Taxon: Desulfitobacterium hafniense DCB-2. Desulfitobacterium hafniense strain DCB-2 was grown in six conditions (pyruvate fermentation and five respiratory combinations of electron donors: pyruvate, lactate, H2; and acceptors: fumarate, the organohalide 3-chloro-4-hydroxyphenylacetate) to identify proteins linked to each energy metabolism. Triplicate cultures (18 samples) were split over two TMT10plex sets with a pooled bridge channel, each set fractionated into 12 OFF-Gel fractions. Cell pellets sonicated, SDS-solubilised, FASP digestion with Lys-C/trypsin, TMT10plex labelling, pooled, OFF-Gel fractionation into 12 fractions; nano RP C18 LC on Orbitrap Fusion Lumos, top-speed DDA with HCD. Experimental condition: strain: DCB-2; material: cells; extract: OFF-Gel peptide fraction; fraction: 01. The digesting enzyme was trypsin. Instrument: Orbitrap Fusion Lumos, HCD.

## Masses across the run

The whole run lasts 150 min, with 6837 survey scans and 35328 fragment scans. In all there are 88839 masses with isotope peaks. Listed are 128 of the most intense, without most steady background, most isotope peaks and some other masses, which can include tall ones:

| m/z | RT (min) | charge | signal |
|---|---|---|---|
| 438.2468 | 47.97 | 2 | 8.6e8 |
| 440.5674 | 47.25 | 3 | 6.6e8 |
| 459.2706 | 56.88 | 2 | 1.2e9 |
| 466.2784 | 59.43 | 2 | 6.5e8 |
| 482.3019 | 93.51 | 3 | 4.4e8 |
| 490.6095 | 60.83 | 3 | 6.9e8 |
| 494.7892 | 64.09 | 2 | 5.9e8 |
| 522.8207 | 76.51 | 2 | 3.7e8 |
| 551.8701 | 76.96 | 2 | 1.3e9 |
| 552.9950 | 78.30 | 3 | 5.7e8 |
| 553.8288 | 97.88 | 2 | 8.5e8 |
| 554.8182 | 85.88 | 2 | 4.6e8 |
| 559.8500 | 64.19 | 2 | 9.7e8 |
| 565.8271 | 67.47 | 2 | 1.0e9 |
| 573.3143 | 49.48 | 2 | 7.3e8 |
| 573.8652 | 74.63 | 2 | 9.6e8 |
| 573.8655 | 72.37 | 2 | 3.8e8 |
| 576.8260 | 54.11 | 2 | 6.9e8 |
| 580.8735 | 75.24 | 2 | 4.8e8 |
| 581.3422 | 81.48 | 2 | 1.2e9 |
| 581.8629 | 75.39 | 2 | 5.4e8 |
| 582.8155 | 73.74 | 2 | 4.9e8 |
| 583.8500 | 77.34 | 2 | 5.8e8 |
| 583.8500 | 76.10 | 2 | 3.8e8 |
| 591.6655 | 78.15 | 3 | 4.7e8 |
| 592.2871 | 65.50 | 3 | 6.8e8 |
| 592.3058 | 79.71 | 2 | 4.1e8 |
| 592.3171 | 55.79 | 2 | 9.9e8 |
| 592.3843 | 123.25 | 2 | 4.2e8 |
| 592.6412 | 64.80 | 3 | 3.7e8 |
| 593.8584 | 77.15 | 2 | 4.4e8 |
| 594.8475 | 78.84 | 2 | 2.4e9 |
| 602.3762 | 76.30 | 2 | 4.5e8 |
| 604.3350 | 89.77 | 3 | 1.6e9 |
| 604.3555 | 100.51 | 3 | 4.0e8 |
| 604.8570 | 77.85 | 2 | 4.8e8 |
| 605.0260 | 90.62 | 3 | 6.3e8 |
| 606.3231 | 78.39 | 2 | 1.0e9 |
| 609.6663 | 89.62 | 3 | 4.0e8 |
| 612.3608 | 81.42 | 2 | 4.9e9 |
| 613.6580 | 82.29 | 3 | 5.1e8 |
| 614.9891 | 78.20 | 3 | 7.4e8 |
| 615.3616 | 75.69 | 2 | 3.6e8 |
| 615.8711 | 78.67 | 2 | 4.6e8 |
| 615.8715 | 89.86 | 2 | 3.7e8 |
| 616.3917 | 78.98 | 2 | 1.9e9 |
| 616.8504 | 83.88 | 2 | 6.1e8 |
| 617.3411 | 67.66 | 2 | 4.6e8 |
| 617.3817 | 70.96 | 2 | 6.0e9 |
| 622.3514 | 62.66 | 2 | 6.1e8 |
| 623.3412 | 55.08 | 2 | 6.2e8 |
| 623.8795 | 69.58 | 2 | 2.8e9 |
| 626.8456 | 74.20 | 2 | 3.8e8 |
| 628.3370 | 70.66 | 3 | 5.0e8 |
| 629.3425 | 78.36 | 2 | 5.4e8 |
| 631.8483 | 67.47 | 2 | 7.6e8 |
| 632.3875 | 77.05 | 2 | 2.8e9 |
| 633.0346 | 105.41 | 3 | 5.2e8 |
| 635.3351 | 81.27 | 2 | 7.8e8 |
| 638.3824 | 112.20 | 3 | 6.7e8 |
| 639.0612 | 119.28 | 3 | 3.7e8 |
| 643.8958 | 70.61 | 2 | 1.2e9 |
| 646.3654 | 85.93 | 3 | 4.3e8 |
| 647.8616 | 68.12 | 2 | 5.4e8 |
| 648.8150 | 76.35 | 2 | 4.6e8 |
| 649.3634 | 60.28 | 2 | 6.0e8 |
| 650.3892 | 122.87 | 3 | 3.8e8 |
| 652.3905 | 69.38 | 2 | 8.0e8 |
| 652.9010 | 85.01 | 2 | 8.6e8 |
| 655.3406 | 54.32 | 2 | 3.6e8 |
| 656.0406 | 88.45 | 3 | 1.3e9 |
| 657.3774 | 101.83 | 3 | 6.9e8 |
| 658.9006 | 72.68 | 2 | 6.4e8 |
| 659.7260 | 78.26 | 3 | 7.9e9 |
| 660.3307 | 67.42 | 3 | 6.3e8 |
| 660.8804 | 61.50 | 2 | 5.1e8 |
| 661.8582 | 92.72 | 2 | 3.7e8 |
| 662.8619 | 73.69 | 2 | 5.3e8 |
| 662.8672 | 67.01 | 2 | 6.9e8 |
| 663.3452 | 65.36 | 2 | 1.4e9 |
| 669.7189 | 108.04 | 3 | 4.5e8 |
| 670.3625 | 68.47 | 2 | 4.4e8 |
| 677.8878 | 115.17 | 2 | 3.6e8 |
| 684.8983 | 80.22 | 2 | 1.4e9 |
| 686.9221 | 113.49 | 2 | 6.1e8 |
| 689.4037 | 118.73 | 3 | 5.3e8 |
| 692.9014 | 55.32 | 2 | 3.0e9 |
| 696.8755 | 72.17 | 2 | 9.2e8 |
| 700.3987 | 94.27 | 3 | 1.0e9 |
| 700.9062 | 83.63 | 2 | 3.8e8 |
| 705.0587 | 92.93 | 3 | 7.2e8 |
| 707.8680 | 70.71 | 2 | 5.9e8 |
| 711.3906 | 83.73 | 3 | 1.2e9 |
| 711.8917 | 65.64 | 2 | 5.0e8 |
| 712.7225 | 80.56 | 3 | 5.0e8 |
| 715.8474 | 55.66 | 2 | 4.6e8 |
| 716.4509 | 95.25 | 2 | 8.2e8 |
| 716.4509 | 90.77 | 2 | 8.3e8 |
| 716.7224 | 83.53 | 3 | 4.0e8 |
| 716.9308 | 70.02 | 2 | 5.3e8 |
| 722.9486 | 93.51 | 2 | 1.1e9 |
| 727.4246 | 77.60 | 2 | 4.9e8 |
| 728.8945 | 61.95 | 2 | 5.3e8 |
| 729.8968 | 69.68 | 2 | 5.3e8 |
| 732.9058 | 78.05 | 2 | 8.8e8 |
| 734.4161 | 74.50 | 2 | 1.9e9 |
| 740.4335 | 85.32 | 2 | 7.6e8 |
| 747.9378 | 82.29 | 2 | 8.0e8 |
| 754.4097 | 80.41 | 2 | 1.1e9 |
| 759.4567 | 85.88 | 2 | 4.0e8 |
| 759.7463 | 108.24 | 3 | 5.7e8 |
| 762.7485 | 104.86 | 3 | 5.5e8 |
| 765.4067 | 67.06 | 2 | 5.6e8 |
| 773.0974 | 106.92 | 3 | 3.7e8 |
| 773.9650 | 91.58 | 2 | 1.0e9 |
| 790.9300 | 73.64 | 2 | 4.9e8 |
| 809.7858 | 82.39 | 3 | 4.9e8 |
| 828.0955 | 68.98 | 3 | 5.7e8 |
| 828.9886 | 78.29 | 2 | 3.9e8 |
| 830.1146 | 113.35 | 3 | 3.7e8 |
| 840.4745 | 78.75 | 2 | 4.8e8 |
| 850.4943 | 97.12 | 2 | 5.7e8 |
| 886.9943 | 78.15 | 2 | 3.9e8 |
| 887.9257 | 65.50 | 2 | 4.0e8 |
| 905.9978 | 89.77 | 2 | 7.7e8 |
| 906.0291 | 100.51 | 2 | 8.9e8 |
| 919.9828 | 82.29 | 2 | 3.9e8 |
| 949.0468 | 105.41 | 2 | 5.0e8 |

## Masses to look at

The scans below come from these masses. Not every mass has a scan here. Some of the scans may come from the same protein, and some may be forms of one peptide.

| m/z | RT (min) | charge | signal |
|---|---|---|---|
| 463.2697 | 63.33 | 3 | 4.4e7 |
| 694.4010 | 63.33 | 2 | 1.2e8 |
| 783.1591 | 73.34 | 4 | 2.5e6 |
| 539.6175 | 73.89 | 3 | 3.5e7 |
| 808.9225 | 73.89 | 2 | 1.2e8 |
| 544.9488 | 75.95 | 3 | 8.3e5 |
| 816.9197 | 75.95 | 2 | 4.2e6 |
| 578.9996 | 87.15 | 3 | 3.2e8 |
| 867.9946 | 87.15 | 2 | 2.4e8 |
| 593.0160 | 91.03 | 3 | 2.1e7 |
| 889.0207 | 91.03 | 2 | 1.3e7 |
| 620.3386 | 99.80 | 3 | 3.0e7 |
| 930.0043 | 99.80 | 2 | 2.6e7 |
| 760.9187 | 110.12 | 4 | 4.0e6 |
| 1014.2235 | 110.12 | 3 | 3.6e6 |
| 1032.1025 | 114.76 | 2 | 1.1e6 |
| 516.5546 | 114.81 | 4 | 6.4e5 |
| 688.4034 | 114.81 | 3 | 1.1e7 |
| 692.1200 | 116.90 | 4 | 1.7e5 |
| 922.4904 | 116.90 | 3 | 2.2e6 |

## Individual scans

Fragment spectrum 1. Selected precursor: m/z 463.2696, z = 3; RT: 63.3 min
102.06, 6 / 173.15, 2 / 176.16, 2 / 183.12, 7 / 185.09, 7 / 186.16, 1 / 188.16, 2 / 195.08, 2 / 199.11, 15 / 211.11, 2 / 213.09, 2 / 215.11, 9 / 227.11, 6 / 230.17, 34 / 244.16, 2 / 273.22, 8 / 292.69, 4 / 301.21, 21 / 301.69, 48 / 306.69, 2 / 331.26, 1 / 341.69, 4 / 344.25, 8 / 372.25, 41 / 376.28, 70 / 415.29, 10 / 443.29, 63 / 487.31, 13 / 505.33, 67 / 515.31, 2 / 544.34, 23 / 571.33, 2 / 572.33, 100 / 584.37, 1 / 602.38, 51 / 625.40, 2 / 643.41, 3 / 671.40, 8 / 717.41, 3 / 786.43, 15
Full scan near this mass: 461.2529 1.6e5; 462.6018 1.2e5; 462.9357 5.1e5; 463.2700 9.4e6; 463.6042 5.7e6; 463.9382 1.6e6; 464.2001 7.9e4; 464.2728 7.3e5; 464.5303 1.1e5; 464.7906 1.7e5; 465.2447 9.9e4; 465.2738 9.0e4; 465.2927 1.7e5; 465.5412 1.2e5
Top candidate: (tmt)-AAAEVDPEK(tmt)
Conf.: 99%
Ions assigned:
572.33 b4
376.28 y1
505.33 y2
443.29 b3
602.38 y3
301.69 y3++
372.25 b2
230.17 cleaved tag
544.34 a4
301.21 b1
199.11 int PE-CO
786.43 b6
487.31 y2-H2O
415.29 a3
215.11 int VD
273.22 a1
344.25 a2
671.40 b5
185.09 int DP-CO
227.11 int PE
102.06 imm(E)
292.69 y3-H2O++
643.41 a5
717.41 y4
213.09 int DP
244.16 y2-H2O++
584.37 y3-H2O

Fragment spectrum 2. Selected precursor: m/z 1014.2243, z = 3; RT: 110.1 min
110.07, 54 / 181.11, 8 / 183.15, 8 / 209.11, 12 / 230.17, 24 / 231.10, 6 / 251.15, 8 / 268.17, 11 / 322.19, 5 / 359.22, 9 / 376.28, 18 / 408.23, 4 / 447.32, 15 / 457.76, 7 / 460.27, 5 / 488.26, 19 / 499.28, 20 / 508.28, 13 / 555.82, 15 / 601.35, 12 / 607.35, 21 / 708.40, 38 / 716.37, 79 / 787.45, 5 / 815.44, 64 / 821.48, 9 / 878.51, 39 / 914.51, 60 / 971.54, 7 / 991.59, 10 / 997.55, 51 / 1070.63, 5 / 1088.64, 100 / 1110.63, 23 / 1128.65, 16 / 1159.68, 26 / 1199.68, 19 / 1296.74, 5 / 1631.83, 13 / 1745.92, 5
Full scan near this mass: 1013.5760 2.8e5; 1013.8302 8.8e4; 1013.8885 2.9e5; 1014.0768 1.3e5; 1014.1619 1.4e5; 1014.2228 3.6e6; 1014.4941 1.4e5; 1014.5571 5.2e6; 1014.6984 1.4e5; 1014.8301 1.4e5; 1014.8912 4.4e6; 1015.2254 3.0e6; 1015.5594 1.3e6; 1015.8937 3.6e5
Top candidate: (tmt)-EEIDVVTIATESDLHAPIGITC(cam)AK(tmt)
Conf.: 99%
Ions assigned:
1088.64 y8
716.37 b4
815.44 b5
914.51 b6
110.07 imm(H)
997.55 b7-H2O
878.51 y6
708.40 y4
1159.68 y9
230.17 cleaved tag
1110.63 b8-H2O
607.35 y3
488.26 b2
1199.68 b9
376.28 y1
1128.65 b8
447.32 y2
1631.83 b13
209.11 int HA
601.35 b3
268.17 int PIG
991.59 y7
821.48 y5
359.22 b1
181.11 int HA-CO
251.15 int LH
231.10 int TE
322.19 int LHA
1296.74 y10
1070.63 y8-H2O
787.45 a5
460.27 a2

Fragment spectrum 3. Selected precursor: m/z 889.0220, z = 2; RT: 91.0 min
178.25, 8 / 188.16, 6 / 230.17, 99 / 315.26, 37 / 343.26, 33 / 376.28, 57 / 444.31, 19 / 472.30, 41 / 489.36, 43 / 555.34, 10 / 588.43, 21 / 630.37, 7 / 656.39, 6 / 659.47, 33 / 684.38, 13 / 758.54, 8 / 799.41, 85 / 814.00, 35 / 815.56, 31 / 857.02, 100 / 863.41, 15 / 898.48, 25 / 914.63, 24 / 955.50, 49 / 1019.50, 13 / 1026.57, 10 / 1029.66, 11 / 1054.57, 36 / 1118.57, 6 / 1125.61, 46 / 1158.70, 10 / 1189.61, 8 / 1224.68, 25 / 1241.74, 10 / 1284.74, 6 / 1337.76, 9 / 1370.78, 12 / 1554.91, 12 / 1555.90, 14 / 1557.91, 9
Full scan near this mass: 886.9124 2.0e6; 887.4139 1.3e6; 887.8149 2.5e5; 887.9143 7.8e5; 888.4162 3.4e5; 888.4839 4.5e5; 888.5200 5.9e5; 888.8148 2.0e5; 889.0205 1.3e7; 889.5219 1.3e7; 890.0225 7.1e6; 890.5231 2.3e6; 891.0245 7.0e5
Top candidate: (tmt)-IEM(ox)EDVGVAVIK(tmt)
Conf.: 99%
Ions assigned:
857.02 p-CH4SO++
230.17 cleaved tag
799.41 b5-CH4SO
376.28 y1
955.50 b7-CH4SO
1125.61 b9-CH4SO
489.36 y2
472.30 b2
315.26 a1
1054.57 b8-CH4SO
343.26 b1
659.47 y4
815.56 y6
1224.68 b10-CH4SO
898.48 b6-CH4SO
914.63 y7
588.43 y3
444.31 a2
863.41 b5
684.38 b4-CH4SO
1019.50 b7
1370.78 y11-CH4SO
1029.66 y8
555.34 b3-CH4SO
1158.70 y9
1241.74 y10-CH4SO
1337.76 b11-CH4SO
1189.61 b9
758.54 y5
1118.57 b8

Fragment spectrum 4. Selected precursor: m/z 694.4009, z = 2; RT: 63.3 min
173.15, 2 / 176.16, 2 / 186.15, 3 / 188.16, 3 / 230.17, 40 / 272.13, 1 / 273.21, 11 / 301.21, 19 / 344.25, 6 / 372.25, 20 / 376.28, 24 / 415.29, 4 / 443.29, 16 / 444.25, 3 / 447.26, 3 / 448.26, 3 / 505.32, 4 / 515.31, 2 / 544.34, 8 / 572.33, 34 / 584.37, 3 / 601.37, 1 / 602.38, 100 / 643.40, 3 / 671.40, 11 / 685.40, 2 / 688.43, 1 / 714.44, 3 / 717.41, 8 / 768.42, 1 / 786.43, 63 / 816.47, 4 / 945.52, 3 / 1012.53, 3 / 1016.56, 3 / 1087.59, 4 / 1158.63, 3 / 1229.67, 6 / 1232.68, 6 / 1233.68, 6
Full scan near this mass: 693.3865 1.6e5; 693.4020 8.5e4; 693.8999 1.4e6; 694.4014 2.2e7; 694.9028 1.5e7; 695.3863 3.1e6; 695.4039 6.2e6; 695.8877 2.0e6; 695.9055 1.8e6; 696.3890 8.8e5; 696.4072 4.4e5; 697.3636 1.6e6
The same neutral mass as scan 1, at another charge and at about the same time. The peaks in common include that scan's b3, b4, b5, b6, y1, y2, y3 and y4.
Top candidate: (tmt)-AAAEVDPEK(tmt)
Conf.: 99%
Ions assigned:
602.38 y3
786.43 b6
230.17 cleaved tag
572.33 b4
376.28 y1
372.25 b2
301.21 b1
443.29 b3
671.40 b5
273.21 a1
717.41 y4
544.34 a4
344.25 a2
505.32 y2
1087.59 y8
415.29 a3
816.47 y5
643.40 a5
1016.56 y7
945.52 y6
1012.53 b8
584.37 y3-H2O
685.40 p-H2O++
768.42 b6-H2O
272.13 int AAE

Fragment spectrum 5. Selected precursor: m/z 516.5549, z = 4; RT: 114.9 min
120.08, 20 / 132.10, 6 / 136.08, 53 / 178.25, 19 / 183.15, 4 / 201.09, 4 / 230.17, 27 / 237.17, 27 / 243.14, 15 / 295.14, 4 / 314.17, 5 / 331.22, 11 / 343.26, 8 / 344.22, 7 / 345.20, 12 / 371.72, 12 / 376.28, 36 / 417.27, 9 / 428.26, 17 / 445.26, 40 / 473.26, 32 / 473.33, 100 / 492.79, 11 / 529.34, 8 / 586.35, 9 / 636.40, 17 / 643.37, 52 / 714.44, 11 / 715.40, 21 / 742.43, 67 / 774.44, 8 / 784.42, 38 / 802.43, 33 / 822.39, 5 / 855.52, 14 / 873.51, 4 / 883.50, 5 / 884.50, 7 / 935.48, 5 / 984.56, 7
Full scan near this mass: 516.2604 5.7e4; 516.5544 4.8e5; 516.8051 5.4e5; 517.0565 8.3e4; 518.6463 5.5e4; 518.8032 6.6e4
Top candidate: (tmt)-N(deam)GALGVIEAASTIYPK(tmt)
Conf.: 95%
Ions assigned:
473.33 y2
742.43 b6
136.08 imm(Y)
643.37 b5
445.26 a3
376.28 y1
473.26 b3
237.17 y2++
230.17 cleaved tag
636.40 y3
243.14 int IE
855.52 b7
345.20 b1
714.44 a6
984.56 b8
314.17 int IEA
201.09 int EA

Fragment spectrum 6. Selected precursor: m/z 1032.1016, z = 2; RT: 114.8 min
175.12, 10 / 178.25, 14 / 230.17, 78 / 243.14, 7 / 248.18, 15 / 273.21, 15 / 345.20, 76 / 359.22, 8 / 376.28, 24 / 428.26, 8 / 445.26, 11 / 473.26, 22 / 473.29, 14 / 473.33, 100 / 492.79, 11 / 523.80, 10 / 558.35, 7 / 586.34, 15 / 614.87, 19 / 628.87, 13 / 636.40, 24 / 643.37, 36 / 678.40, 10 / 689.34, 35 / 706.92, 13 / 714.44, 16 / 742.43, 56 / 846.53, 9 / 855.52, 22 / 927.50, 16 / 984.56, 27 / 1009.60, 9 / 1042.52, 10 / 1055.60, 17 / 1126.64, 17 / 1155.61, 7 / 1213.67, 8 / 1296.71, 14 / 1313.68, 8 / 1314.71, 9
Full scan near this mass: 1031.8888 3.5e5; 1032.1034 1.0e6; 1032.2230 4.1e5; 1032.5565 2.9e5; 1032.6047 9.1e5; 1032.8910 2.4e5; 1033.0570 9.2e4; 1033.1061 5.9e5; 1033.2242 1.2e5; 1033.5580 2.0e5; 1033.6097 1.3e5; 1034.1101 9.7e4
The same neutral mass as scan 5, in a different charge state and at about the same time. Recurring here: that scan's b3, b5, b6, b7, b8, y1, y2 and y3.
Top candidate: (tmt)-N(deam)GALGVIEAASTIYPK(tmt)
Conf.: 99%
Ions assigned:
473.33 y2
230.17 cleaved tag
345.20 b1
742.43 b6
643.37 b5
984.56 b8
636.40 y3
376.28 y1
473.26 b3
855.52 b7
1055.60 b9
1126.64 b10
714.44 a6
586.34 b4
1296.71 b12-H2O
445.26 a3
1314.71 b12
1213.67 b11
243.14 int IE
558.35 a4

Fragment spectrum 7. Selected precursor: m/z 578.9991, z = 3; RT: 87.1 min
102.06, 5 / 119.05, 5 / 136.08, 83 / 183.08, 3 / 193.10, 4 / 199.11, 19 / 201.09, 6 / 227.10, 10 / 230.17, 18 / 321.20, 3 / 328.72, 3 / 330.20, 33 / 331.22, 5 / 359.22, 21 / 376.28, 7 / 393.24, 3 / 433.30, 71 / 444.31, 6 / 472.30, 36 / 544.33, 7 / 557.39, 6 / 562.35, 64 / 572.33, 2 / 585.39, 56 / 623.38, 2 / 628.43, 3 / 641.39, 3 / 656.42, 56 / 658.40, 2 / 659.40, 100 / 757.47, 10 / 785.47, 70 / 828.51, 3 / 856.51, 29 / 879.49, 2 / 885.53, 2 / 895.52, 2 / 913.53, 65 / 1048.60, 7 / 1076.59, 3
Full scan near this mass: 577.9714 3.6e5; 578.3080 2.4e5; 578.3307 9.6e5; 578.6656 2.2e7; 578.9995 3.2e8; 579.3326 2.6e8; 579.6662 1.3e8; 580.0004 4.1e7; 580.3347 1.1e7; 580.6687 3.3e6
Top candidate: (tmt)-ELLAEAGYPEGK(tmt)
Conf.: 99%
Ions assigned:
659.40 y4
136.08 imm(Y)
433.30 y2
785.47 b5
913.53 b7
562.35 y3
656.42 b4
585.39 b3
472.30 b2
330.20 y4++
856.51 b6
359.22 b1
199.11 int PE-CO
230.17 cleaved tag
227.10 int PE
757.47 a5
1048.60 a8
544.33 y3-H2O
376.28 y1
444.31 a2
201.09 int AE
557.39 a3
102.06 imm(E)
331.22 a1
628.43 a4
641.39 y4-H2O
828.51 a6
1076.59 b8
321.20 y4-H2O++
183.08 int AE-H2O
895.52 b7-H2O
879.49 y6
885.53 a7

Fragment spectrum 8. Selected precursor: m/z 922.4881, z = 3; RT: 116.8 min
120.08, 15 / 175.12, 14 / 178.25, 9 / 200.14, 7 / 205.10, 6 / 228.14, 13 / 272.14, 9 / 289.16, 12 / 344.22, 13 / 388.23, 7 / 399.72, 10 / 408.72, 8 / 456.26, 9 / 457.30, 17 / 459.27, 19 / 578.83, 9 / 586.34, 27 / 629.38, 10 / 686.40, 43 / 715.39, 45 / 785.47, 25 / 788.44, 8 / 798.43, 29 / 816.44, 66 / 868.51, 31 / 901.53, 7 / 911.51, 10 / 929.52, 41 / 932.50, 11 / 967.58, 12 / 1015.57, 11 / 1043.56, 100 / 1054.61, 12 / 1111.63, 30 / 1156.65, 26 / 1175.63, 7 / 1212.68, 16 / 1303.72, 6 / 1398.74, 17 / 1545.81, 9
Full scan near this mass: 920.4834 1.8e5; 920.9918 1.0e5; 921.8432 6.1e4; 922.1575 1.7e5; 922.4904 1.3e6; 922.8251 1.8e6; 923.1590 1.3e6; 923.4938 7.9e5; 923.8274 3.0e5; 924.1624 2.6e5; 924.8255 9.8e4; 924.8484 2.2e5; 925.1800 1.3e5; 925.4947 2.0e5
Top candidate: (tmt)-NIEETLNIFGETGSVM(ox)VGGIAVNR
Conf.: 99%
Ions assigned:
1043.56 b7
816.44 b5
715.39 b4
686.40 y7
929.52 b6
868.51 y9-CH4SO
1111.63 y12-CH4SO
798.43 b5-H2O
586.34 b3
1156.65 b8
785.47 y8
459.27 y4
1398.74 y15-CH4SO
457.30 b2
1212.68 y13-CH4SO
120.08 imm(F)
175.12 y1
344.22 b1
228.14 int LN
967.58 y10-CH4SO
1054.61 y11-CH4SO
289.16 y2
932.50 y9
1015.57 a7
629.38 y6
911.51 b6-H2O
272.14 y2-NH3
1545.81 y16-CH4SO
788.44 a5
200.14 int LN-CO
388.23 y3
901.53 a6
1175.63 y12
1303.72 b9
205.10 int FG

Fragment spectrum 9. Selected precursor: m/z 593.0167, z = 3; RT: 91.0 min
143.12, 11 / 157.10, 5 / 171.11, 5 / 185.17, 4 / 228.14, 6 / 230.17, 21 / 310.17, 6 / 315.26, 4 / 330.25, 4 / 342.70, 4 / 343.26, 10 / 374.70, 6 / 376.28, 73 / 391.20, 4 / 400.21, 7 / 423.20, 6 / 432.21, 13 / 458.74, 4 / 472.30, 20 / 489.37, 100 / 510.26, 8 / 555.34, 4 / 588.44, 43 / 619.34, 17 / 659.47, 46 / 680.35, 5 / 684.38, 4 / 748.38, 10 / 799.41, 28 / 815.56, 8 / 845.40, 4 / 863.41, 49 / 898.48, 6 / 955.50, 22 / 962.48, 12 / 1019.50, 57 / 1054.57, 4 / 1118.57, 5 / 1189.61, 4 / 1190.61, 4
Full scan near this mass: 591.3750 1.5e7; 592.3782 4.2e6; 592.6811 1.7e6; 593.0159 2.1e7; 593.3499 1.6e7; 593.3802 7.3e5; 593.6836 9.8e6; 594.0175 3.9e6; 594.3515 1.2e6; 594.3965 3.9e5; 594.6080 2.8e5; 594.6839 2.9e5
The same neutral mass as scan 3, at another charge and at about the same time. The peaks in common include scan 3's b7, b8, b9, y1, y2, y3, y4 and y6.
Top candidate: (tmt)-IEM(ox)EDVGVAVIK(tmt)
Conf.: 99%
Ions assigned:
489.37 y2
376.28 y1
1019.50 b7
863.41 b5
659.47 y4
588.44 y3
799.41 b5-CH4SO
955.50 b7-CH4SO
230.17 cleaved tag
472.30 b2
619.34 b3
962.48 b6
143.12 int VA-CO
343.26 b1
748.38 b4
815.56 y6
228.14 int GVA
898.48 b6-CH4SO
157.10 int VG
171.11 int VA
1118.57 b8
1190.61 b9 M+1
845.40 b5-H2O
315.26 a1
684.38 b4-CH4SO
1189.61 b9
555.34 b3-CH4SO
1054.57 b8-CH4SO

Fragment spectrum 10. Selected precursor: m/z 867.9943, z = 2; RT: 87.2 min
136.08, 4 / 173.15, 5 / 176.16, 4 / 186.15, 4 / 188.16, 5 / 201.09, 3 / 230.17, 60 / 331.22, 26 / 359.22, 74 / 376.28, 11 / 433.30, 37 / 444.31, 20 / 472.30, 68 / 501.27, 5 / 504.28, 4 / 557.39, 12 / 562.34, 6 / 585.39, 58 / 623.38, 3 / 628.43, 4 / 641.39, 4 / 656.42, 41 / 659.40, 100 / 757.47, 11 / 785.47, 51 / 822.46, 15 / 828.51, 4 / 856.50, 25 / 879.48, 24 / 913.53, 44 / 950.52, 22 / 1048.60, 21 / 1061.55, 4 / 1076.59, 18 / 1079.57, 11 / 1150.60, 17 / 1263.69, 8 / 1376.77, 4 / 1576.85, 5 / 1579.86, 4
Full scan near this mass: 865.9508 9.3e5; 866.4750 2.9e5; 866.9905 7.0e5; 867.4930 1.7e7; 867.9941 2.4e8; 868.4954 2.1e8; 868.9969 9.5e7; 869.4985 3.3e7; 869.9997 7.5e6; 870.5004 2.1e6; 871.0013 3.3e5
The same neutral mass as scan 7, in a different charge state and at about the same time. Recurring here: scan 7's b6, b7, b8, y1, y2, y3, y4 and y6.
Top candidate: (tmt)-ELLAEAGYPEGK(tmt)
Conf.: 99%
Ions assigned:
659.40 y4
359.22 b1
472.30 b2
230.17 cleaved tag
585.39 b3
785.47 b5
913.53 b7
656.42 b4
433.30 y2
331.22 a1
856.50 b6
879.48 y6
950.52 y7
1048.60 a8
444.31 a2
1076.59 b8
1150.60 y9
822.46 y5
557.39 a3
1079.57 y8
757.47 a5
376.28 y1
1263.69 y10
562.34 y3
136.08 imm(Y)
1376.77 y11
628.43 a4
1061.55 y8-H2O
641.39 y4-H2O
828.51 a6
201.09 int AE

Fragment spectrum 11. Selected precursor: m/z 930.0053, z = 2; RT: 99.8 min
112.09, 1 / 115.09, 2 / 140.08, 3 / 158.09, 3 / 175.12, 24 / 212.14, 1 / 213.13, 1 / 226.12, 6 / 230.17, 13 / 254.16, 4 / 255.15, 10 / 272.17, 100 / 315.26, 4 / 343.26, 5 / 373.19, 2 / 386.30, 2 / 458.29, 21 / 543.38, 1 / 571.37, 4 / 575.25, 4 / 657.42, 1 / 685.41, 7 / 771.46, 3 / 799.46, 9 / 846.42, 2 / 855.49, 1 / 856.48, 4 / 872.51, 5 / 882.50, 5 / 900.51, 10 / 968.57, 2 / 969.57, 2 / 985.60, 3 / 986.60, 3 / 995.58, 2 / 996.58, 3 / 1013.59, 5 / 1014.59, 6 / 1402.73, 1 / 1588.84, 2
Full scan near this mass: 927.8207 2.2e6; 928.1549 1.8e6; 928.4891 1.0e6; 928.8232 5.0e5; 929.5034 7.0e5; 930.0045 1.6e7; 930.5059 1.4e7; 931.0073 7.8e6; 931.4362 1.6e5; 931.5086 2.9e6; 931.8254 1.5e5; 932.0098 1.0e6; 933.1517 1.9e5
Top candidate: (tmt)-LDLNNTLPQFSDPR
Conf.: 99%
Ions assigned:
272.17 y2
175.12 y1
458.29 b2
230.17 cleaved tag
255.15 y2-NH3
900.51 b6
799.46 b5
685.41 b4
1014.59 b7 M+1
226.12 int PQ
872.51 a6
882.50 b6-H2O
1013.59 b7
343.26 b1
254.16 y2-H2O
315.26 a1
571.37 b3
575.25 int PQFSD
158.09 y1-NH3
986.60 a7 M+1
985.60 a7
771.46 a5
995.58 b7-H2O
846.42 y7
373.19 int PQF
657.42 a4
543.38 a3
112.09 imm(R-NH3)

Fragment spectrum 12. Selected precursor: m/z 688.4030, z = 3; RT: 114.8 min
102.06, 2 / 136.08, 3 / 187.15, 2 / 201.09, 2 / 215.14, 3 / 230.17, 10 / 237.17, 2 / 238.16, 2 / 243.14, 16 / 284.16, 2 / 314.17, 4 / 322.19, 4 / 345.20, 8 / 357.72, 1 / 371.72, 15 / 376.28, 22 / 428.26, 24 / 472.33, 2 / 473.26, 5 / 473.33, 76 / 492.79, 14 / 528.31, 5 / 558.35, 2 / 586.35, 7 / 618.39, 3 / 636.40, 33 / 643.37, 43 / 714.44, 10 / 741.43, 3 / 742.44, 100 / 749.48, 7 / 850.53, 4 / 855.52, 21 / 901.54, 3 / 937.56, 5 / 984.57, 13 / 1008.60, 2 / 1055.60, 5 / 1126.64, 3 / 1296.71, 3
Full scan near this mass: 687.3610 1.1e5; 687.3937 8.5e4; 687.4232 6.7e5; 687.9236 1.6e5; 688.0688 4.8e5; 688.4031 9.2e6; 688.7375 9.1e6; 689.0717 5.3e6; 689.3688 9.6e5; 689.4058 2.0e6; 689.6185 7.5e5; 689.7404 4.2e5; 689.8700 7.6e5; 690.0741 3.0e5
The same neutral mass as scan 6, in a different charge state and at about the same time. Shared peaks include scan 6's b6, b7, b8, b9, b10, y1, y2 and y3.
Top candidate: (tmt)-N(deam)GALGVIEAASTIYPK(tmt)
Conf.: 99%
Ions assigned:
742.44 b6
473.33 y2
643.37 b5
636.40 y3
376.28 y1
855.52 b7
243.14 int IE
984.57 b8
230.17 cleaved tag
714.44 a6
345.20 b1
749.48 y4
586.35 b4
1055.60 b9
937.56 y6
473.26 b3
314.17 int IEA
850.53 y5
618.39 y3-H2O
136.08 imm(Y)
1126.64 b10
215.14 int TI
1296.71 b12-H2O
237.17 y2++
201.09 int EA
102.06 imm(E)
1008.60 y7
187.15 int TI-CO
558.35 a4

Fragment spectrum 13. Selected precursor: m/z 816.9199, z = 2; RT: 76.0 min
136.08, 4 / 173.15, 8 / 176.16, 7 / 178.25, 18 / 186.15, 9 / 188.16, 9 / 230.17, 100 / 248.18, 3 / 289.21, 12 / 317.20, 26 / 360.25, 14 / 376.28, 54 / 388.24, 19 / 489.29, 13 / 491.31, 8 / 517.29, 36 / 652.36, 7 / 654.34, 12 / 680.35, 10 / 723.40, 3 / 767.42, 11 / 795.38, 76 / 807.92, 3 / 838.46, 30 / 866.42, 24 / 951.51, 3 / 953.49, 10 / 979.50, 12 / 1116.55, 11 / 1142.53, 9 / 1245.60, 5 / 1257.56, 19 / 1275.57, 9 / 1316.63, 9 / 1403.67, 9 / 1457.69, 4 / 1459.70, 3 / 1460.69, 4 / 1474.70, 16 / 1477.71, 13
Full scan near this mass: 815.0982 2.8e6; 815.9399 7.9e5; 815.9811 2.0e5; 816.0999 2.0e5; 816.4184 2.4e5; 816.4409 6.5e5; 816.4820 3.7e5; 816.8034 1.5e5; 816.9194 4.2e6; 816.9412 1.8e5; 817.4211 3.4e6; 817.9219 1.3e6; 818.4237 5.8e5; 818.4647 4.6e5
Top candidate: (tmt)-SAEYDALM(diox)DK(tmt)
Conf.: 90%
Ions assigned:
230.17 cleaved tag
795.38 b5
376.28 y1
517.29 b3
838.46 y5
317.20 b1
866.42 b6
1257.56 b9
388.24 b2
360.25 a2
489.29 a3
289.21 a1
979.50 b7
654.34 y3
1116.55 y7
767.42 y4
680.35 b4
953.49 y6
1142.53 b8
1316.63 y9
491.31 y2
652.36 a4
1245.60 y8
136.08 imm(Y)
807.92 p-H2O++
951.51 a7

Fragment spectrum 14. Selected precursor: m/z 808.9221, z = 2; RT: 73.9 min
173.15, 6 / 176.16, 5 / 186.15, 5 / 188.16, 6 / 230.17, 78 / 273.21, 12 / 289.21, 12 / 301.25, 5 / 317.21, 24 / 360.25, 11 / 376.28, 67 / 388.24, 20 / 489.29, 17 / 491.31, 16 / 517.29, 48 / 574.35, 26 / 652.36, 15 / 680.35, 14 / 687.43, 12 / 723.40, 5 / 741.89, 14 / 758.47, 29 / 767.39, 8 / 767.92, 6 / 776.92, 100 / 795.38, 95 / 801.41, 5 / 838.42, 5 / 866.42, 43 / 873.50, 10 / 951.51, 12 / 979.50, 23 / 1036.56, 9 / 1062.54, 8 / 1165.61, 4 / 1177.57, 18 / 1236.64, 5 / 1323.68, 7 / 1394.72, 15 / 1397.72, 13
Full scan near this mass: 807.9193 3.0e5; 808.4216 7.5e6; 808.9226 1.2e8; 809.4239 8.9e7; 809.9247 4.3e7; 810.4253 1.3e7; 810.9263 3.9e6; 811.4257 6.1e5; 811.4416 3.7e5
Compared with scan 13, this peptide measures about 16.00 Da lighter. Shared peaks include scan 13's b2, b3, b4, b5, b6, b7, y1 and y2.
Top candidate: (tmt)-SAEYDALM(ox)DK(tmt)
Conf.: 99%
Ions assigned:
776.92 p-CH4SO++
795.38 b5
230.17 cleaved tag
376.28 y1
517.29 b3
866.42 b6
758.47 y5-CH4SO
574.35 y3-CH4SO
317.21 b1
979.50 b7
388.24 b2
1177.57 b9-CH4SO
489.29 a3
491.31 y2
652.36 a4
680.35 b4
289.21 a1
687.43 y4-CH4SO
951.51 a7
360.25 a2
873.50 y6-CH4SO
1036.56 y7-CH4SO
767.39 a5
1062.54 b8-CH4SO
838.42 a6
1236.64 y9-CH4SO
1165.61 y8-CH4SO

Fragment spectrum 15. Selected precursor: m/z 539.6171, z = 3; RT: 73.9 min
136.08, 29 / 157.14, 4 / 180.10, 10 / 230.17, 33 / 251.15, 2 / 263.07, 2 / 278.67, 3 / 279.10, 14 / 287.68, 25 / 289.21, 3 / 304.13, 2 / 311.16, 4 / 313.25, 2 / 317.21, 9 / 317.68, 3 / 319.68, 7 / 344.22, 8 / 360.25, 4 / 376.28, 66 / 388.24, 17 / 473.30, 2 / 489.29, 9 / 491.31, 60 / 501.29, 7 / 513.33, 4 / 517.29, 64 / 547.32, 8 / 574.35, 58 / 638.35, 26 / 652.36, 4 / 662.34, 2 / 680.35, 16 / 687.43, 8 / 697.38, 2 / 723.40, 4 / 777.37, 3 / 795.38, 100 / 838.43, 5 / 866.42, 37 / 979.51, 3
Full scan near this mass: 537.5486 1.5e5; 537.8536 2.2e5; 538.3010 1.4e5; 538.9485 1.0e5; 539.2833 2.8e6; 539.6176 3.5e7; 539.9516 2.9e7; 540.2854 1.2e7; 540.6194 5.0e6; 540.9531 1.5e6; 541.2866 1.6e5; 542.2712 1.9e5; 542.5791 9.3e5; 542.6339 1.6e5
Same neutral mass as scan 14, in a different charge state and at about the same time. Recurring here: scan 14's b2, b3, b4, b5, b6, b7, y1 and y2.
Top candidate: (tmt)-SAEYDALM(ox)DK(tmt)
Conf.: 99%
Ions assigned:
795.38 b5
376.28 y1
517.29 b3
491.31 y2
574.35 y3-CH4SO
866.42 b6
230.17 cleaved tag
136.08 imm(Y)
638.35 y3
287.68 y3-CH4SO++
388.24 b2
680.35 b4
279.10 int YD
317.21 b1
489.29 a3
687.43 y4-CH4SO
319.68 y3++
838.43 a6
311.16 y3-NH3++
360.25 a2
652.36 a4
979.51 b7
777.37 b5-H2O
289.21 a1
263.07 int M(ox)D
662.34 b4-H2O
473.30 y2-H2O

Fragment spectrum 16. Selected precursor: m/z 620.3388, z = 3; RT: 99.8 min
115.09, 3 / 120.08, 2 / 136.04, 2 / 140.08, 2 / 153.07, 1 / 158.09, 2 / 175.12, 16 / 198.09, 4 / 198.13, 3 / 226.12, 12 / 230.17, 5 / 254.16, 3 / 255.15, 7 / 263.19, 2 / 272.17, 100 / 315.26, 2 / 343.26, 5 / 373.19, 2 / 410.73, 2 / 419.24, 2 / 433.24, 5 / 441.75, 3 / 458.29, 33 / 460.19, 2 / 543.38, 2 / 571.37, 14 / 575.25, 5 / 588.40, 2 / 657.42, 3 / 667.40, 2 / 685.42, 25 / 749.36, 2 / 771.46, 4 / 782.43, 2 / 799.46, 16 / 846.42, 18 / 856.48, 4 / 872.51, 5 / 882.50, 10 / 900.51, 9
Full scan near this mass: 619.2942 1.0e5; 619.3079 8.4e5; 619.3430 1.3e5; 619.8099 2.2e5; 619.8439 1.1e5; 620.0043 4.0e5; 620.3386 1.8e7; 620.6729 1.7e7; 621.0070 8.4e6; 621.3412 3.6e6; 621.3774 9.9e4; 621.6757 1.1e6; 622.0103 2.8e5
Same neutral mass as scan 11, in a different charge state and at about the same time. The peaks in common include that scan's b2, b3, b4, b5, b6, y1, y2 and y7.
Top candidate: (tmt)-LDLNNTLPQFSDPR
Conf.: 99%
Ions assigned:
272.17 y2
458.29 b2
685.42 b4
846.42 y7
175.12 y1
799.46 b5
571.37 b3
226.12 int PQ
882.50 b6-H2O
900.51 b6
255.15 y2-NH3
230.17 cleaved tag
575.25 int PQFSD
872.51 a6
343.26 b1
771.46 a5
657.42 a4
254.16 y2-H2O
198.13 int PQ-CO
315.26 a1
373.19 int PQF
543.38 a3
158.09 y1-NH3
667.40 b4-H2O
782.43 b5-NH3
120.08 imm(F)
749.36 y6

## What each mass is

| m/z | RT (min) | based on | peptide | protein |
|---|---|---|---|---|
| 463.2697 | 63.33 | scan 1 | (tmt)-AAAEVDPEK(tmt) | Extracellular solute-binding protein family 5 (B8FZX8) |
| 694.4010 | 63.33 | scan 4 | (tmt)-AAAEVDPEK(tmt) | Extracellular solute-binding protein family 5 (B8FZX8) |
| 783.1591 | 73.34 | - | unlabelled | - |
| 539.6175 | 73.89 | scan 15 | (tmt)-SAEYDALM(ox)DK(tmt) | Extracellular solute-binding protein family 5 (B8FZX8) |
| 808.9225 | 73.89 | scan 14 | (tmt)-SAEYDALM(ox)DK(tmt) | Extracellular solute-binding protein family 5 (B8FZX8) |
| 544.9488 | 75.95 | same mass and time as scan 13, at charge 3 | (tmt)-SAEYDALM(diox)DK(tmt) | Extracellular solute-binding protein family 5 (B8FZX8) |
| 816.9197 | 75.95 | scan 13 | (tmt)-SAEYDALM(diox)DK(tmt) | Extracellular solute-binding protein family 5 (B8FZX8) |
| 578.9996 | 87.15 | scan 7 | (tmt)-ELLAEAGYPEGK(tmt) | Extracellular solute-binding protein family 5 (B8FZX8) |
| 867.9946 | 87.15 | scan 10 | (tmt)-ELLAEAGYPEGK(tmt) | Extracellular solute-binding protein family 5 (B8FZX8) |
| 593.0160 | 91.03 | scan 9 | (tmt)-IEM(ox)EDVGVAVIK(tmt) | Oxidoreductase domain protein (B8FWK6) |
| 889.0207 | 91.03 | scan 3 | (tmt)-IEM(ox)EDVGVAVIK(tmt) | Oxidoreductase domain protein (B8FWK6) |
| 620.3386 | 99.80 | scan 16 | (tmt)-LDLNNTLPQFSDPR | Extracellular solute-binding protein family 5 (B8FZX8) |
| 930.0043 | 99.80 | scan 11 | (tmt)-LDLNNTLPQFSDPR | Extracellular solute-binding protein family 5 (B8FZX8) |
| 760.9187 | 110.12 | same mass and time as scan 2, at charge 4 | (tmt)-EEIDVVTIATESDLHAPIGITC(cam)AK(tmt) | Oxidoreductase domain protein (B8FWK6) |
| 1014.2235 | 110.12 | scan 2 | (tmt)-EEIDVVTIATESDLHAPIGITC(cam)AK(tmt) | Oxidoreductase domain protein (B8FWK6) |
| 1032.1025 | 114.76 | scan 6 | (tmt)-N(deam)GALGVIEAASTIYPK(tmt) | Oxidoreductase domain protein (B8FWK6) |
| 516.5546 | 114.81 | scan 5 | (tmt)-N(deam)GALGVIEAASTIYPK(tmt) | Oxidoreductase domain protein (B8FWK6) |
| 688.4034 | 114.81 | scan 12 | (tmt)-N(deam)GALGVIEAASTIYPK(tmt) | Oxidoreductase domain protein (B8FWK6) |
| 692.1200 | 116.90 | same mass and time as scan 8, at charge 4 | (tmt)-NIEETLNIFGETGSVM(ox)VGGIAVNR | Oxidoreductase domain protein (B8FWK6) |
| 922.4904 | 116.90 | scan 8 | (tmt)-NIEETLNIFGETGSVM(ox)VGGIAVNR | Oxidoreductase domain protein (B8FWK6) |

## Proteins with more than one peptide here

- Scans 1, 4, 7, 10, 11, 13, 14, 15 and 16: 4 peptides of Extracellular solute-binding protein family 5 (Dhaf_3016, B8FZX8). These scans cover residues 296-309, 376-387 and 473-491 of its 545 residues.
- Scans 2, 3, 5, 6, 8, 9 and 12: 4 peptides of Oxidoreductase domain protein (Dhaf_4503, B8FWK6). These scans cover residues 64-87, 210-221 and 224-263 of its 345 residues.